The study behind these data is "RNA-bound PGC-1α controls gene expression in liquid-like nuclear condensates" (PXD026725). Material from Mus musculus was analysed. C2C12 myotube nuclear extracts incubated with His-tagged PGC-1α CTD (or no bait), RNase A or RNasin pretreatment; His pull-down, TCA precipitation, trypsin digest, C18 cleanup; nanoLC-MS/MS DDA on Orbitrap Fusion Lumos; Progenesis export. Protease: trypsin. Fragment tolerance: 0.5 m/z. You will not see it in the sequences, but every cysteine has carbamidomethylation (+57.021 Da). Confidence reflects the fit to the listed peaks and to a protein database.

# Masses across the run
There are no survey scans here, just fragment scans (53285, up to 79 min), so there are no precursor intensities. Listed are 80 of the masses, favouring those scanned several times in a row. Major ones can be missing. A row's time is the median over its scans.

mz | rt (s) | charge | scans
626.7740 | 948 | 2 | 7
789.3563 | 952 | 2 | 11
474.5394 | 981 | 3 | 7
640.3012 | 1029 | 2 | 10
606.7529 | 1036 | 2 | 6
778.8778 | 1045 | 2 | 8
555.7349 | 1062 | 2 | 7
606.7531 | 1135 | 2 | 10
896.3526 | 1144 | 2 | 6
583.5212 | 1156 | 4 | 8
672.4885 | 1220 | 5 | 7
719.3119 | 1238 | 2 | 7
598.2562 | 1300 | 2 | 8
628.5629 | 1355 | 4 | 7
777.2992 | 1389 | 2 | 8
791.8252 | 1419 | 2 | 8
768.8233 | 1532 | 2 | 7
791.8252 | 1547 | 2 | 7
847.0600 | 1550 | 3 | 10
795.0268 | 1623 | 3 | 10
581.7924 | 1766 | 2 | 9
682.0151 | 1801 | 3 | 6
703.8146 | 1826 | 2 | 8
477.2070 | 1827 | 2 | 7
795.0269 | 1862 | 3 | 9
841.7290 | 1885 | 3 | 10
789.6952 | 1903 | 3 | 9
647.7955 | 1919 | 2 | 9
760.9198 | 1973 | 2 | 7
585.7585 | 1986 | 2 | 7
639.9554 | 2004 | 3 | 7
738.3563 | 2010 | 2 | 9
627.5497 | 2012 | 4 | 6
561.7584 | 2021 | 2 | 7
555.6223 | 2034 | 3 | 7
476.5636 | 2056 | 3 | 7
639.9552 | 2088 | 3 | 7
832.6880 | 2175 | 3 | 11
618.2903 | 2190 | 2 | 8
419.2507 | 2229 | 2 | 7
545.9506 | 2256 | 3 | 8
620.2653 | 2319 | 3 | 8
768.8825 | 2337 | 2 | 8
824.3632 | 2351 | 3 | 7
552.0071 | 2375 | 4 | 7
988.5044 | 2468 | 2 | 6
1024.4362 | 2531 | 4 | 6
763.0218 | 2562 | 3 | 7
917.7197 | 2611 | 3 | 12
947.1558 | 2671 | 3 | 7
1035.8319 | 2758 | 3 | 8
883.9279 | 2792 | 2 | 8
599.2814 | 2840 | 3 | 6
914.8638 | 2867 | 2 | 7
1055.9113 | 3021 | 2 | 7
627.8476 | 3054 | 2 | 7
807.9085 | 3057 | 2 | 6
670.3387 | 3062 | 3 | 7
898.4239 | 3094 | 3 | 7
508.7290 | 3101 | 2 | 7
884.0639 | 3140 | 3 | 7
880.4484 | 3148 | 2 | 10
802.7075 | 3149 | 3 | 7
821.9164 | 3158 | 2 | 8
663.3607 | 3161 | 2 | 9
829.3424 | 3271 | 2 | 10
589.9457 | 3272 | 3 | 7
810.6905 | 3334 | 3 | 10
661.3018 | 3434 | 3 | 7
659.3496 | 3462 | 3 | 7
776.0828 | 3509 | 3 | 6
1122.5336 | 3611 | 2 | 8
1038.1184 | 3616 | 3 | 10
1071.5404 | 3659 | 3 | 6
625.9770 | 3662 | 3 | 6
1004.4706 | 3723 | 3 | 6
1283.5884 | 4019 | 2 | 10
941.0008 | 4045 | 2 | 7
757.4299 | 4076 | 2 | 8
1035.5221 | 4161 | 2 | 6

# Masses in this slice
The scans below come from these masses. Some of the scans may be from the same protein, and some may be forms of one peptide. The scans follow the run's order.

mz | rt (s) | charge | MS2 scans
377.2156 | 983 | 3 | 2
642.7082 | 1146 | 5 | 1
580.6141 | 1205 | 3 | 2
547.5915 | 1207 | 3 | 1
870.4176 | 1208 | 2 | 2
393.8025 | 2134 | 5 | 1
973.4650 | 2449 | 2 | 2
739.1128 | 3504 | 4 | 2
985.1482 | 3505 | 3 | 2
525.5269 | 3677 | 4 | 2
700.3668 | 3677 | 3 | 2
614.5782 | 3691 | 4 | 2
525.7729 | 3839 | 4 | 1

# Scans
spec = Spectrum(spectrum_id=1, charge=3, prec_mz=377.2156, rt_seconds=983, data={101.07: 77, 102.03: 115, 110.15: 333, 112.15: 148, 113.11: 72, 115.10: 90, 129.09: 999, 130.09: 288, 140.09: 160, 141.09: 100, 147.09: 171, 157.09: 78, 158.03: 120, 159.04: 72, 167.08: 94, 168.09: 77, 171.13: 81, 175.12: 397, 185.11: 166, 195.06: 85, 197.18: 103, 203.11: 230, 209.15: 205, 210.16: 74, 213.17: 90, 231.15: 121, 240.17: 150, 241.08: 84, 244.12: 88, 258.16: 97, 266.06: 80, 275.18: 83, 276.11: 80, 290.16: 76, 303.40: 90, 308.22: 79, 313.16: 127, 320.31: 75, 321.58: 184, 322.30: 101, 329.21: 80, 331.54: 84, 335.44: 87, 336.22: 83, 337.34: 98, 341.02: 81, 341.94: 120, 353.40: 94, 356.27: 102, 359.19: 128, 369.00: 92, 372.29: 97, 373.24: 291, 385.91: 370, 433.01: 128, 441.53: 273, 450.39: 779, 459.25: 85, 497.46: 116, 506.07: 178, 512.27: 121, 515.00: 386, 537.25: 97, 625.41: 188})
Peak annotations:
ion	m/z
y1-H2O	157.09
y1	175.12
a2	203.11
b2	231.15
y3	373.24
y6 2+	385.91
y7 2+	450.39
y8 2+	515.00
Likeliest peptide: TEEKLRPTR (confidence 98%)

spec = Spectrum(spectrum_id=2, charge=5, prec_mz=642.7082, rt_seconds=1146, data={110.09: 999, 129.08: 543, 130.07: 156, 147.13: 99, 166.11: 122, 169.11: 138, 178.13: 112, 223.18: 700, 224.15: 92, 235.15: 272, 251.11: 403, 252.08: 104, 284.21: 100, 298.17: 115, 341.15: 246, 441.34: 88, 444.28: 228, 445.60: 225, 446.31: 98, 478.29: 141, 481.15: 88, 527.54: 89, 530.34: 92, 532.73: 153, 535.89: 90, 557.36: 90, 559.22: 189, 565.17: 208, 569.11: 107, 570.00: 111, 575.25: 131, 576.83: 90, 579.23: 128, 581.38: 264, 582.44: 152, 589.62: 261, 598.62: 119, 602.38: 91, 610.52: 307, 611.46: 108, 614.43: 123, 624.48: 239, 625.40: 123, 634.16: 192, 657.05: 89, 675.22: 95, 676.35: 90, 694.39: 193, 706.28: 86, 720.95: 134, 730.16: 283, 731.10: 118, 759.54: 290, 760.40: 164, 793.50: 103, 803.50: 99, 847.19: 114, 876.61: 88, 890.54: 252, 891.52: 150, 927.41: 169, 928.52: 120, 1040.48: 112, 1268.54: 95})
Peak annotations:
ion	m/z
immonium H	110.09
y1-H2O	129.08
y1	147.13
a2	223.18
b2	251.11
y2	284.21
y3	444.28
y4	581.38
b10 2+	589.62
y5	694.39
y12 2+	730.16
b13 2+	759.54
y6	793.50
y14 2+	847.19
b15 2+	876.61
y7	890.54
y7 isotope	891.52
b9	1040.48
Likeliest peptide: HISEDCKVAHPQDPHHSSEKPVIHCHK (confidence 99%)

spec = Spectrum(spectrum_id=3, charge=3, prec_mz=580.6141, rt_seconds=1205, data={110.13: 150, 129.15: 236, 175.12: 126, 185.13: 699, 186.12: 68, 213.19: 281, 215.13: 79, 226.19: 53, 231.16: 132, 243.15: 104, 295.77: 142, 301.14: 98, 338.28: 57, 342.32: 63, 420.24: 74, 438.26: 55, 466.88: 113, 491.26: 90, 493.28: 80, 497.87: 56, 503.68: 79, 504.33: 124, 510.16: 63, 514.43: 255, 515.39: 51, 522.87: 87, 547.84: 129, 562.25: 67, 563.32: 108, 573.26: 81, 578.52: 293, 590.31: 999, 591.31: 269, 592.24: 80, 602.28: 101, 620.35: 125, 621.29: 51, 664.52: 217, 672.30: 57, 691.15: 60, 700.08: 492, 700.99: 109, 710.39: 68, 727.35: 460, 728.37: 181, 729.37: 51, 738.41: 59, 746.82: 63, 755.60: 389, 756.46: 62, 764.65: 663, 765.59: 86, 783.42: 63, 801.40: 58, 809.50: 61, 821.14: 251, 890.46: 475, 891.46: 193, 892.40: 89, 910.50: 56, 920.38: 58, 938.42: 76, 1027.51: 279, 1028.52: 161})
Peak annotations:
ion	m/z
immonium H	110.13
y1	175.12
a2	185.13
b2	213.19
y5 2+	295.77
b3	342.32
y12 3+	466.88
y4	493.28
y8 2+	514.43
b14 3+	522.87
y14 3+	547.84
y5-NH3	573.26
y9 2+	578.52
y5	590.31
y5 isotope	591.31
y11 2+	664.52
y12 2+	700.08
y6-NH3	710.39
y6	727.35
y6 isotope	728.37
y13-H2O 2+	755.60
y13 2+	764.65
b14 2+	783.42
y14 2+	821.14
y7	890.46
y7 isotope	891.46
y8	1027.51
y8 isotope	1028.52
Likeliest peptide: VLEAGDKHYHPSCAR (confidence 99%)

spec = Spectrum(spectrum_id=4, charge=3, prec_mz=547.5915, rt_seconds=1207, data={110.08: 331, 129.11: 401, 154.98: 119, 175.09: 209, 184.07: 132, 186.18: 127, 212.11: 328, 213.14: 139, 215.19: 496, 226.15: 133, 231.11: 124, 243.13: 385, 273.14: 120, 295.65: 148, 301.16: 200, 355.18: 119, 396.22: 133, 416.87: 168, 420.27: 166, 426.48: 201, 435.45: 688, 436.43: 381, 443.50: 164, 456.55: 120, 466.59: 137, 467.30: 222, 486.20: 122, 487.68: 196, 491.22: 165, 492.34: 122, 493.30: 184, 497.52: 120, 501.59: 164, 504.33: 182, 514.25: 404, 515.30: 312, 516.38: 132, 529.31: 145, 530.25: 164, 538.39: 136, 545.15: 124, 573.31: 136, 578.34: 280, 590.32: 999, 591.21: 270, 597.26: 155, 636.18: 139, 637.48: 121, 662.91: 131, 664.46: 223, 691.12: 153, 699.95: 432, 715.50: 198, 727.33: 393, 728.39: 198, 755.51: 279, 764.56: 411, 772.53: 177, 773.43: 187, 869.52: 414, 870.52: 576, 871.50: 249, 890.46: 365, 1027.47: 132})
Relative to scan 3, the neutral mass is about 99.07 Da lighter. The peaks in common include scan 3's y6, y7, y8, y8 2+, y9 2+, y11 2+, y12 2+ and y13 2+. Shifted by that mass: scan 3's b3 to 243.13 (b2 here).
Peak annotations:
ion	m/z
immonium H	110.08
y1	175.09
a2	215.19
b2	243.13
y5 2+	295.65
y11 3+	443.50
b5	486.20
y4	493.30
y8 2+	514.25
y9 2+	578.34
y5	590.32
y5 isotope	591.21
b6-NH3	597.26
y11 2+	664.46
y12 2+	699.95
y6	727.33
y6 isotope	728.39
y13-H2O 2+	755.51
y13 2+	764.56
y7	890.46
y8	1027.47
Likeliest peptide: LEAGDKHYHPSCAR (confidence 99%)

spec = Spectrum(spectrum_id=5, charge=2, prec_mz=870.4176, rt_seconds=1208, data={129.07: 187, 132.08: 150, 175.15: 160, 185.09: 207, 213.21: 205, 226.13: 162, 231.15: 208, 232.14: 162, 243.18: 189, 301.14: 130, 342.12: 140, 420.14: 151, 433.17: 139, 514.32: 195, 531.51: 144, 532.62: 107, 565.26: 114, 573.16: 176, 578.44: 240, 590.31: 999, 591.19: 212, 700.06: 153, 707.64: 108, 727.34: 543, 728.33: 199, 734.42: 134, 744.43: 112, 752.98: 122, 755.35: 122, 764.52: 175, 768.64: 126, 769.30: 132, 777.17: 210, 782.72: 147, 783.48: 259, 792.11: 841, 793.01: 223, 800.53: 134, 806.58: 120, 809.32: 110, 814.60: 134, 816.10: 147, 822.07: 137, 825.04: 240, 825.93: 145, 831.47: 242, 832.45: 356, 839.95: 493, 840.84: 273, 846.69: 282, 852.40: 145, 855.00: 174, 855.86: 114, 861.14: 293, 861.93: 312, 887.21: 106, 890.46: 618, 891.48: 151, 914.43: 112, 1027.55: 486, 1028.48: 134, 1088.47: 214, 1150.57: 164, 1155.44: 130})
The same neutral mass as scan 3, in a different charge state and at about the same time. Shared peaks include scan 3's y5, y6, y7, y8, y8 2+, y9 2+, y12 2+ and y13 2+.
Peak annotations:
ion	m/z
y1	175.15
b2	213.21
b3	342.12
y8 2+	514.32
y9 2+	578.44
y5	590.31
y5 isotope	591.19
y12 2+	700.06
y6	727.34
y6 isotope	728.33
y13 2+	764.52
b8-H2O	832.45
y7	890.46
y7 isotope	891.48
y8	1027.55
y8 isotope	1028.48
b10	1150.57
y9	1155.44
Likeliest peptide: VLEAGDKHYHPSCAR (confidence 99%)

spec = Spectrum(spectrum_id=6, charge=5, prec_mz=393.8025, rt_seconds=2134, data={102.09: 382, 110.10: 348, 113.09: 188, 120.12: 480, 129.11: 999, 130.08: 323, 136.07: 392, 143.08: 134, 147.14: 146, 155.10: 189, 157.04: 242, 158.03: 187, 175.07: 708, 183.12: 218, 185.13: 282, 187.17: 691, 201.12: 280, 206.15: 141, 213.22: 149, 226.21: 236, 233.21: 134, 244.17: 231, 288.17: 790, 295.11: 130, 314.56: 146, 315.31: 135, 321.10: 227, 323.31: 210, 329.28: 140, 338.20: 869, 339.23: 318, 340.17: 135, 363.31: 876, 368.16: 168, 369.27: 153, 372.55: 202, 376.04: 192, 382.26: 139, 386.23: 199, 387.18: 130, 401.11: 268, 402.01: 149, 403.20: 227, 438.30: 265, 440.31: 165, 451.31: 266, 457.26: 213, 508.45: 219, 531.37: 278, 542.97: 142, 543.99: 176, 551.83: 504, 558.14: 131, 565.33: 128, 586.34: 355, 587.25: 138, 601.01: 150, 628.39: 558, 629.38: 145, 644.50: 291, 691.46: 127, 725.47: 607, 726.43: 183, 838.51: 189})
Peak annotations:
ion	m/z
immonium H	110.10
immonium F	120.12
immonium Y	136.07
y1	175.07
b2	185.13
b3-H2O	295.11
y2	338.20
y3	451.31
b9 2+ or y13 3+	551.83
y4	565.33
b11 2+	644.50
Likeliest peptide: SPQHFHRPDQGINIYR (confidence 99%)

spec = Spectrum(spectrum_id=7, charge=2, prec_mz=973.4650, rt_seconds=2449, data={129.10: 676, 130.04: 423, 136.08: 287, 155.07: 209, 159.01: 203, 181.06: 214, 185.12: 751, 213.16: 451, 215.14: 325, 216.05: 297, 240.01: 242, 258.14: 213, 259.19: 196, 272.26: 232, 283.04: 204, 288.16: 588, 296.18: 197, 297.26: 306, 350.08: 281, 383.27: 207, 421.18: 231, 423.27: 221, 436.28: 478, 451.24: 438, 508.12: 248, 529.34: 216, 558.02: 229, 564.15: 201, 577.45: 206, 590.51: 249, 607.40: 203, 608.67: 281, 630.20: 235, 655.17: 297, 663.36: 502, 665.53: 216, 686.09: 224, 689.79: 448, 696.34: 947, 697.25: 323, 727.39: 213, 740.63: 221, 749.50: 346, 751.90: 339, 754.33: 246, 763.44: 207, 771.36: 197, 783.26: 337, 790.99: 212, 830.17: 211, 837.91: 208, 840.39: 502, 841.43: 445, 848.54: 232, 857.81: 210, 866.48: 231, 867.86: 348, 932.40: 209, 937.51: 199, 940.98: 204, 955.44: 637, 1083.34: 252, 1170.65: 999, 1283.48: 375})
Peak annotations:
ion	m/z
y1-H2O	129.10
immonium Y	136.08
a2	185.12
b2	213.16
y2-H2O	258.14
b3-H2O	296.18
y3	436.28
b6	663.36
y5	696.34
y5 isotope	697.25
y6	783.26
y7	840.39
y15 2+	867.86
y8	955.44
y10	1170.65
y11	1283.48
Likeliest peptide: VLTGEYISKDGSPYCEK (confidence 99%)

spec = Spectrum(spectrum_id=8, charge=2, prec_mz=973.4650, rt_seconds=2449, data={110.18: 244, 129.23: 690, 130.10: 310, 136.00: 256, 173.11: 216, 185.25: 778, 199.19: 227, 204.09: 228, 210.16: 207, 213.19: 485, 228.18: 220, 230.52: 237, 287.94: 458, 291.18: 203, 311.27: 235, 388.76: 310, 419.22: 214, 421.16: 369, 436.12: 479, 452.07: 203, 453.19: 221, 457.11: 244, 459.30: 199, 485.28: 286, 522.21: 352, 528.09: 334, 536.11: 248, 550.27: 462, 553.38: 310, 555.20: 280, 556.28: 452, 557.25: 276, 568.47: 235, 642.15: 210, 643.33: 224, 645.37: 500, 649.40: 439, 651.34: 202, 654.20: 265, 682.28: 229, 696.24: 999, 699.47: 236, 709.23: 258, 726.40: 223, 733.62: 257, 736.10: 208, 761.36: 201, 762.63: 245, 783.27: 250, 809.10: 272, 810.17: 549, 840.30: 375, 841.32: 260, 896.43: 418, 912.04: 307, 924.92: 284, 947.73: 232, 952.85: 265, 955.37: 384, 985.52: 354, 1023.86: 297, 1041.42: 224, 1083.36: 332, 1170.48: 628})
The same precursor as scan 7 and at about the same time. Recurring here: scan 7's b2, y3, y5, y6, y7, y8 and y10.
Peak annotations:
ion	m/z
immonium Y	136.00
a2	185.25
b2	213.19
y3	436.12
y11 2+	642.15
b6-H2O	645.37
y5	696.24
y6	783.27
y7	840.30
y7 isotope	841.32
y8	955.37
y9	1083.36
y10	1170.48
Likeliest peptide: VLTGEYISKDGSPYCEK (confidence 99%)

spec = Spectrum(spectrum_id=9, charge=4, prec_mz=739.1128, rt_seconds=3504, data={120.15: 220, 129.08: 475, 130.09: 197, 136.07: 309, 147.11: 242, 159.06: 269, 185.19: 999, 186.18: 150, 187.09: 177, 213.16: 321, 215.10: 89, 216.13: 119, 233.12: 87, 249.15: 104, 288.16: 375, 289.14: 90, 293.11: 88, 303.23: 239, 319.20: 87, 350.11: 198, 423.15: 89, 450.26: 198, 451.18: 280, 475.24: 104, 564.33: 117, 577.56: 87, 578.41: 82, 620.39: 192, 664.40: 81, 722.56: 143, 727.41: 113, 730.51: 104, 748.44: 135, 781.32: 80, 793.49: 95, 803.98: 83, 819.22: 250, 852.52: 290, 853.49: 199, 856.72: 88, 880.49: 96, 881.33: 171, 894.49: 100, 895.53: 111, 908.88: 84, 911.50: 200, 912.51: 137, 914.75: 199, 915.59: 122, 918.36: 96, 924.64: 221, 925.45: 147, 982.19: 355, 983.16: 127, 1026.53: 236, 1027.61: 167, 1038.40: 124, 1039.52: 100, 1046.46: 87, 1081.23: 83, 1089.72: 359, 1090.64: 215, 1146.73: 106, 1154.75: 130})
Peak annotations:
ion	m/z
immonium F	120.15
y1-H2O	129.08
immonium Y	136.07
y1	147.11
a2	185.19
b2	213.16
y3	303.23
y4	450.26
y6	620.39
y12 2+	722.56
y7	748.44
y13 2+	803.98
y14 2+	852.52
y8-NH3	894.49
y8	911.50
y8 isotope	912.51
y16 2+	924.64
y17 2+	982.19
y9	1026.53
y9 isotope	1027.61
y18 2+	1046.46
y19 2+	1089.72
y10	1154.75
Likeliest peptide: VLTGEYISKDGSPYCEKDYQGLFGVK (confidence 99%)

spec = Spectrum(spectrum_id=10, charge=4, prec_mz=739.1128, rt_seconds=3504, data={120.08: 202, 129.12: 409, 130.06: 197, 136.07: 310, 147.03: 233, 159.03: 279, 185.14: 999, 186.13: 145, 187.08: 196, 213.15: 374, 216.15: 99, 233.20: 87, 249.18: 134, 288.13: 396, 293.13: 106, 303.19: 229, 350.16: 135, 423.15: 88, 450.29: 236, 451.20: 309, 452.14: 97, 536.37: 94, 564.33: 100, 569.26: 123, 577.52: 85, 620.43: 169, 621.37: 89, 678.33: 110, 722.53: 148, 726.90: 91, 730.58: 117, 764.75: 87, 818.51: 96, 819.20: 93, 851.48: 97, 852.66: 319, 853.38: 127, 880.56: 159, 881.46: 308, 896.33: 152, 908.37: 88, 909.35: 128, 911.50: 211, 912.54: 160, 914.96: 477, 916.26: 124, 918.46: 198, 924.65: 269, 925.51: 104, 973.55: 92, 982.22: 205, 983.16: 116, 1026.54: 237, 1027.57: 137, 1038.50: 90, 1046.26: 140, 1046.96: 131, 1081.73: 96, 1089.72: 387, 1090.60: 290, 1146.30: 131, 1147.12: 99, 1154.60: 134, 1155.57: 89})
The same precursor as scan 9 and at about the same time. Shared peaks include that scan's y9, y10, y12 2+, y14 2+, y16 2+, y17 2+, y18 2+ and y19 2+.
Peak annotations:
ion	m/z
immonium F	120.08
y1-H2O	129.12
immonium Y	136.07
y1	147.03
a2	185.14
b2	213.15
y3	303.19
y4	450.29
y6	620.43
y6 isotope	621.37
y12 2+	722.53
y14 2+	852.66
y8	911.50
y16 2+	924.65
y17 2+	982.22
y9	1026.54
y9 isotope	1027.57
y18 2+	1046.26
y19 2+	1089.72
y20 2+	1146.30
y10	1154.60
y10 isotope	1155.57
Likeliest peptide: VLTGEYISKDGSPYCEKDYQGLFGVK (confidence 99%)

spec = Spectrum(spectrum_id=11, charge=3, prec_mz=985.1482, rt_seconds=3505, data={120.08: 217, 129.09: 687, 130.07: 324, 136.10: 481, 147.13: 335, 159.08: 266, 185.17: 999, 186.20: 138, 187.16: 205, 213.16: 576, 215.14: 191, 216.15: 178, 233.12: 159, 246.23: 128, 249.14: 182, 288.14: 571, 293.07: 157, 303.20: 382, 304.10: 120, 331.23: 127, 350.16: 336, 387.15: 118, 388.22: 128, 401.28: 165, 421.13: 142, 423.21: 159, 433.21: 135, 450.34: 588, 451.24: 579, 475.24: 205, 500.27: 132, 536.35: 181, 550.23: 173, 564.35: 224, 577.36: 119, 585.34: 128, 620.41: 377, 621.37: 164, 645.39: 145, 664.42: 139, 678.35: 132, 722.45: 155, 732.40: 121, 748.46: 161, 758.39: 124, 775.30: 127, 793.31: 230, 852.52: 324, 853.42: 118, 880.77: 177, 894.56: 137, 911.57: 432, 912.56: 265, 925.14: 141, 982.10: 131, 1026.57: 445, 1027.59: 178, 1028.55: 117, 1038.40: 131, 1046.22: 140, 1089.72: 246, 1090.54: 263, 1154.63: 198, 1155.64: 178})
The same neutral mass as scan 9, in a different charge state and at about the same time. Shared peaks include that scan's y8, y9, y10, y12 2+, y14 2+, y17 2+, y18 2+ and y19 2+.
Peak annotations:
ion	m/z
immonium F	120.08
y1-H2O	129.09
immonium Y	136.10
y1	147.13
a2	185.17
b2	213.16
y2	246.23
y3	303.20
y4	450.34
b5	500.27
y6	620.41
y6 isotope	621.37
b6-H2O	645.39
y12 2+	722.45
y7	748.46
b7-H2O	758.39
y14 2+	852.52
y8	911.57
y8 isotope	912.56
y17 2+	982.10
y9	1026.57
y9 isotope	1027.59
y18 2+	1046.22
y19 2+	1089.72
y10	1154.63
y10 isotope	1155.64
Likeliest peptide: VLTGEYISKDGSPYCEKDYQGLFGVK (confidence 99%)

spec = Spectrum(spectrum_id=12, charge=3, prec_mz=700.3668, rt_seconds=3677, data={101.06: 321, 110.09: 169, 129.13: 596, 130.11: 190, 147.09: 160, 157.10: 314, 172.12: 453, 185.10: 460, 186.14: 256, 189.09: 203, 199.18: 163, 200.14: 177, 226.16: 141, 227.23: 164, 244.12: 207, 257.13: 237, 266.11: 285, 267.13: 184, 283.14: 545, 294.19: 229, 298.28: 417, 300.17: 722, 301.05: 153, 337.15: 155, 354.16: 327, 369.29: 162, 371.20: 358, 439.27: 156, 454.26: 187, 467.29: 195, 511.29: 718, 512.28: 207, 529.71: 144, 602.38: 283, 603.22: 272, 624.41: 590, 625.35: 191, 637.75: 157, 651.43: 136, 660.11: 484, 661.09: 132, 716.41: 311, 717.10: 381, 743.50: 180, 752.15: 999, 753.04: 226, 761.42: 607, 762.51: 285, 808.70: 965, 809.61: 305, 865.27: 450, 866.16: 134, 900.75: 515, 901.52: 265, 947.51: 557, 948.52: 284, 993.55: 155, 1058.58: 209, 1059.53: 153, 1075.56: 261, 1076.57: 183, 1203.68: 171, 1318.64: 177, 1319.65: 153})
Peak annotations:
ion	m/z
immonium H	110.09
y1-H2O	129.13
y1	147.09
b2	172.12
b3-NH3	283.14
y2	294.19
b3	300.17
b4-NH3	354.16
b4	371.20
y3	454.26
b5-NH3	467.29
y4	511.29
y4 isotope	512.28
y9 2+	602.38
y5	624.41
y5 isotope	625.35
y10 2+	660.11
y11 2+	716.41
y12 2+	752.15
y6	761.42
y6 isotope	762.51
y13 2+	808.70
y14 2+	865.27
y15 2+	900.75
y7	947.51
y7 isotope	948.52
y8-NH3	1058.58
y8-NH3 isotope	1059.53
y8	1075.56
y8 isotope	1076.57
y9	1203.68
y10	1318.64
y10 isotope	1319.65
Likeliest peptide: NGQALLALDKQWHLGCFK (confidence 99%)

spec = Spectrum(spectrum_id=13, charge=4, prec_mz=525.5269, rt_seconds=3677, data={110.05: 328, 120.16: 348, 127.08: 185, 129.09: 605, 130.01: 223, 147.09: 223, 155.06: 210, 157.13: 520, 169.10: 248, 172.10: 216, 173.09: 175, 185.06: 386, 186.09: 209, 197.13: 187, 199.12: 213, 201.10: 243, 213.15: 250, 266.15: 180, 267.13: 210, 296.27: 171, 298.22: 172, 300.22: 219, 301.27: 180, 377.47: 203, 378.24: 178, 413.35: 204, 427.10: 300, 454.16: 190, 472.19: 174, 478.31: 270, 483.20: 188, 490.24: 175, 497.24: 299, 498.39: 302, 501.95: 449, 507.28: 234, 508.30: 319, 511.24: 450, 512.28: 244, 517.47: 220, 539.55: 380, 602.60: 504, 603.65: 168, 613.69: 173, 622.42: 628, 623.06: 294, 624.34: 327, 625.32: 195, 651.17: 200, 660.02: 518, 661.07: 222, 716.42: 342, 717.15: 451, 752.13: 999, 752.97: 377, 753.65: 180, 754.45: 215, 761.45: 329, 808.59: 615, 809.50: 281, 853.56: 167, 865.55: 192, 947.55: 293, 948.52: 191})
Same neutral mass as scan 12, in a different charge state and at about the same time. Shared peaks include scan 12's y5, y6, y7, y9 2+, y10 2+, y11 2+, y12 2+ and y13 2+.
Peak annotations:
ion	m/z
immonium H	110.05
immonium F	120.16
y1-H2O	129.09
y1	147.09
b2-NH3	155.06
b2	172.10
b3	300.22
y3	454.16
y12 3+	501.95
y4	511.24
y13 3+	539.55
y9 2+	602.60
y5	624.34
y10 2+	660.02
y11 2+	716.42
y12 2+	752.13
y6	761.45
y13 2+	808.59
y7	947.55
y7 isotope	948.52
Likeliest peptide: NGQALLALDKQWHLGCFK (confidence 99%)

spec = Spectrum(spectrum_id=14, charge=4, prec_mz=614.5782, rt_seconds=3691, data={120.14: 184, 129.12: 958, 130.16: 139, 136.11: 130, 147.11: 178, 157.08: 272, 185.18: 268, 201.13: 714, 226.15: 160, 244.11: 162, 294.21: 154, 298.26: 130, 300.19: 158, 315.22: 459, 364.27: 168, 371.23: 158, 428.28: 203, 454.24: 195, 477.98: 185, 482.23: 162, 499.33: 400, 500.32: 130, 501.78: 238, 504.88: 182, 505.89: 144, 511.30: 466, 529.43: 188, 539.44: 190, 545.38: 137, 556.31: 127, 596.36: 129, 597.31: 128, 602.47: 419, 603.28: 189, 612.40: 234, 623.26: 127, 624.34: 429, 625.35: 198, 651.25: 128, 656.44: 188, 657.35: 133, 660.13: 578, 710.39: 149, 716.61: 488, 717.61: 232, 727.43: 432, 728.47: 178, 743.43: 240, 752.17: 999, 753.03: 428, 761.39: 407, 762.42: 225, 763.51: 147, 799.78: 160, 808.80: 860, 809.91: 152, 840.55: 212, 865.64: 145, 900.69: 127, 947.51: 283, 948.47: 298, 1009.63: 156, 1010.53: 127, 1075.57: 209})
Compared with scan 12, the neutral mass is about 356.21 Da heavier. Recurring here: that scan's y7, y8, y9 2+, y10 2+, y11 2+, y12 2+, y13 2+ and y15 2+. Moved by the same mass: scan 12's b3 to 656.44 (b6 here), b4 to 727.43 (b7 here).
Peak annotations:
ion	m/z
immonium F	120.14
y1-H2O	129.12
y1	147.11
a2	201.13
y2	294.21
b7 2+	364.27
y3	454.24
y4	511.30
y9 2+	602.47
y5	624.34
y5 isotope	625.35
b6	656.44
y10 2+	660.13
b7-NH3	710.39
y11 2+	716.61
b7	727.43
b7 isotope	728.47
y12 2+	752.17
y6	761.39
y6 isotope	762.42
y13 2+	808.80
b8	840.55
y15 2+	900.69
y7	947.51
y8	1075.57
Likeliest peptide: DIKNGQALLALDKQWHLGCFK (confidence 99%)

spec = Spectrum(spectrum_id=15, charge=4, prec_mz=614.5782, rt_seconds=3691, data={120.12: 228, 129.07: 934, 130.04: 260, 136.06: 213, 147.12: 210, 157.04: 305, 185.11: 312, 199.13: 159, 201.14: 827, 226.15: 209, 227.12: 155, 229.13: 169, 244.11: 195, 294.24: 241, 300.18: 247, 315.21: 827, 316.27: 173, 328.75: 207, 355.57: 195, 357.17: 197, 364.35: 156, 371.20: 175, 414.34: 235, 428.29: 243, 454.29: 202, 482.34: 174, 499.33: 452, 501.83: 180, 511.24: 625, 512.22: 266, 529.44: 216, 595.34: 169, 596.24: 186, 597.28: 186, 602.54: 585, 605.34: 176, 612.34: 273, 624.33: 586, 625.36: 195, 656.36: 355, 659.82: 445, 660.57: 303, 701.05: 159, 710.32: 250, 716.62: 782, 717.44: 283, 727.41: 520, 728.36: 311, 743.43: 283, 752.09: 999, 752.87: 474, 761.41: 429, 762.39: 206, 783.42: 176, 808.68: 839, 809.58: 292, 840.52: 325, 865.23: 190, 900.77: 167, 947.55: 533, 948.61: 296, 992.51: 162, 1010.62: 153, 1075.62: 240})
The same precursor as scan 14 and at about the same time. Recurring here: that scan's y7, y8, y9 2+, y10 2+, y11 2+, y12 2+, y13 2+ and y15 2+.
Peak annotations:
ion	m/z
immonium F	120.12
y1-H2O	129.07
y1	147.12
a2	201.14
b2	229.13
y2	294.24
b6 2+	328.75
b3	357.17
b7 2+	364.35
y3	454.29
y12 3+	501.83
y4	511.24
y4 isotope	512.22
y9 2+	602.54
y5	624.33
y5 isotope	625.36
b6	656.36
y10 2+	659.82
y11 2+	716.62
b7	727.41
b7 isotope	728.36
y12 2+	752.09
y6	761.41
y6 isotope	762.39
y13 2+	808.68
b8	840.52
y14 2+	865.23
y15 2+	900.77
y7	947.55
y7 isotope	948.61
y8	1075.62
Likeliest peptide: DIKNGQALLALDKQWHLGCFK (confidence 99%)

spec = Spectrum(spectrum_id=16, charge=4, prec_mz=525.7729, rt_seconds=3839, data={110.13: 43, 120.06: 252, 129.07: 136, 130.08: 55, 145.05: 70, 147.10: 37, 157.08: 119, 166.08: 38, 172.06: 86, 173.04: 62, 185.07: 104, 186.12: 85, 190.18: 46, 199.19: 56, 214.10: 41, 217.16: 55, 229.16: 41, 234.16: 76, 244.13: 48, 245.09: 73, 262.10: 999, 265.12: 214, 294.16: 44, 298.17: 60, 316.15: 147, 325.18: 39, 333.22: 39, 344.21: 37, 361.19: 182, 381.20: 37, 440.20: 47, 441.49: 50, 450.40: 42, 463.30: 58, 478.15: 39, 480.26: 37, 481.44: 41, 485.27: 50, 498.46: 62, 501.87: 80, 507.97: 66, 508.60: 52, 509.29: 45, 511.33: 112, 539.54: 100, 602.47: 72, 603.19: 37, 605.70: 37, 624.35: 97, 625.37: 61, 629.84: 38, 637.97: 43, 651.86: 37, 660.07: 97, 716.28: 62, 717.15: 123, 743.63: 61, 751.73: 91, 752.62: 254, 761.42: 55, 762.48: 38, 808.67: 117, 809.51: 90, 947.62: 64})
Compared with scan 12, this peptide measures about 0.98 Da heavier. Recurring here: scan 12's y4, y5, y6, y7, y9 2+, y10 2+, y12 2+ and y13 2+.
Peak annotations:
ion	m/z
immonium H	110.13
immonium F	120.06
y1-H2O	129.07
a2	145.05
y1	147.10
y2	294.16
b5	485.27
y12 3+	501.87
y4	511.33
y13 3+	539.54
y9 2+	602.47
y5	624.35
y10 2+	660.07
y12 2+	751.73
y6	761.42
y13 2+	808.67
y7	947.62
Likeliest peptide: N(deam)GQALLALDKQWHLGCFK (confidence 95%)

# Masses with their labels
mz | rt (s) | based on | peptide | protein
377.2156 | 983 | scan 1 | TEEKLRPTR | a variant or close relative of Ablim1
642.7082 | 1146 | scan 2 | HISEDCKVAHPQDPHHSSEKPVIHCHK | a variant or close relative of Ablim1
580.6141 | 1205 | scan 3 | VLEAGDKHYHPSCAR | Ablim1
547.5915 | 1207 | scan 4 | LEAGDKHYHPSCAR | Ablim1
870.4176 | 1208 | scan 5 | VLEAGDKHYHPSCAR | Ablim1
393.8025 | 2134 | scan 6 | SPQHFHRPDQGINIYR | a variant or close relative of Ablim1
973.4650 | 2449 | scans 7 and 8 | VLTGEYISKDGSPYCEK | Ablim1
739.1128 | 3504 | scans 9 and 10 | VLTGEYISKDGSPYCEKDYQGLFGVK | Ablim1
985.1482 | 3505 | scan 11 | VLTGEYISKDGSPYCEKDYQGLFGVK | Ablim1
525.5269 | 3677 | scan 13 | NGQALLALDKQWHLGCFK | Ablim1
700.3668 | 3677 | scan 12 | NGQALLALDKQWHLGCFK | Ablim1
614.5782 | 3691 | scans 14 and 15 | DIKNGQALLALDKQWHLGCFK | Ablim1
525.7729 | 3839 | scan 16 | N(deam)GQALLALDKQWHLGCFK | Ablim1

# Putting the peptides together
- Scans 1, 2, 3, 4, 5, 6, 7, 8, 9, 10, 11, 12, 13, 14, 15 and 16: 9 peptides of Actin-binding LIM protein 1 (Ablim1, Q8K4G5) or of its close relatives.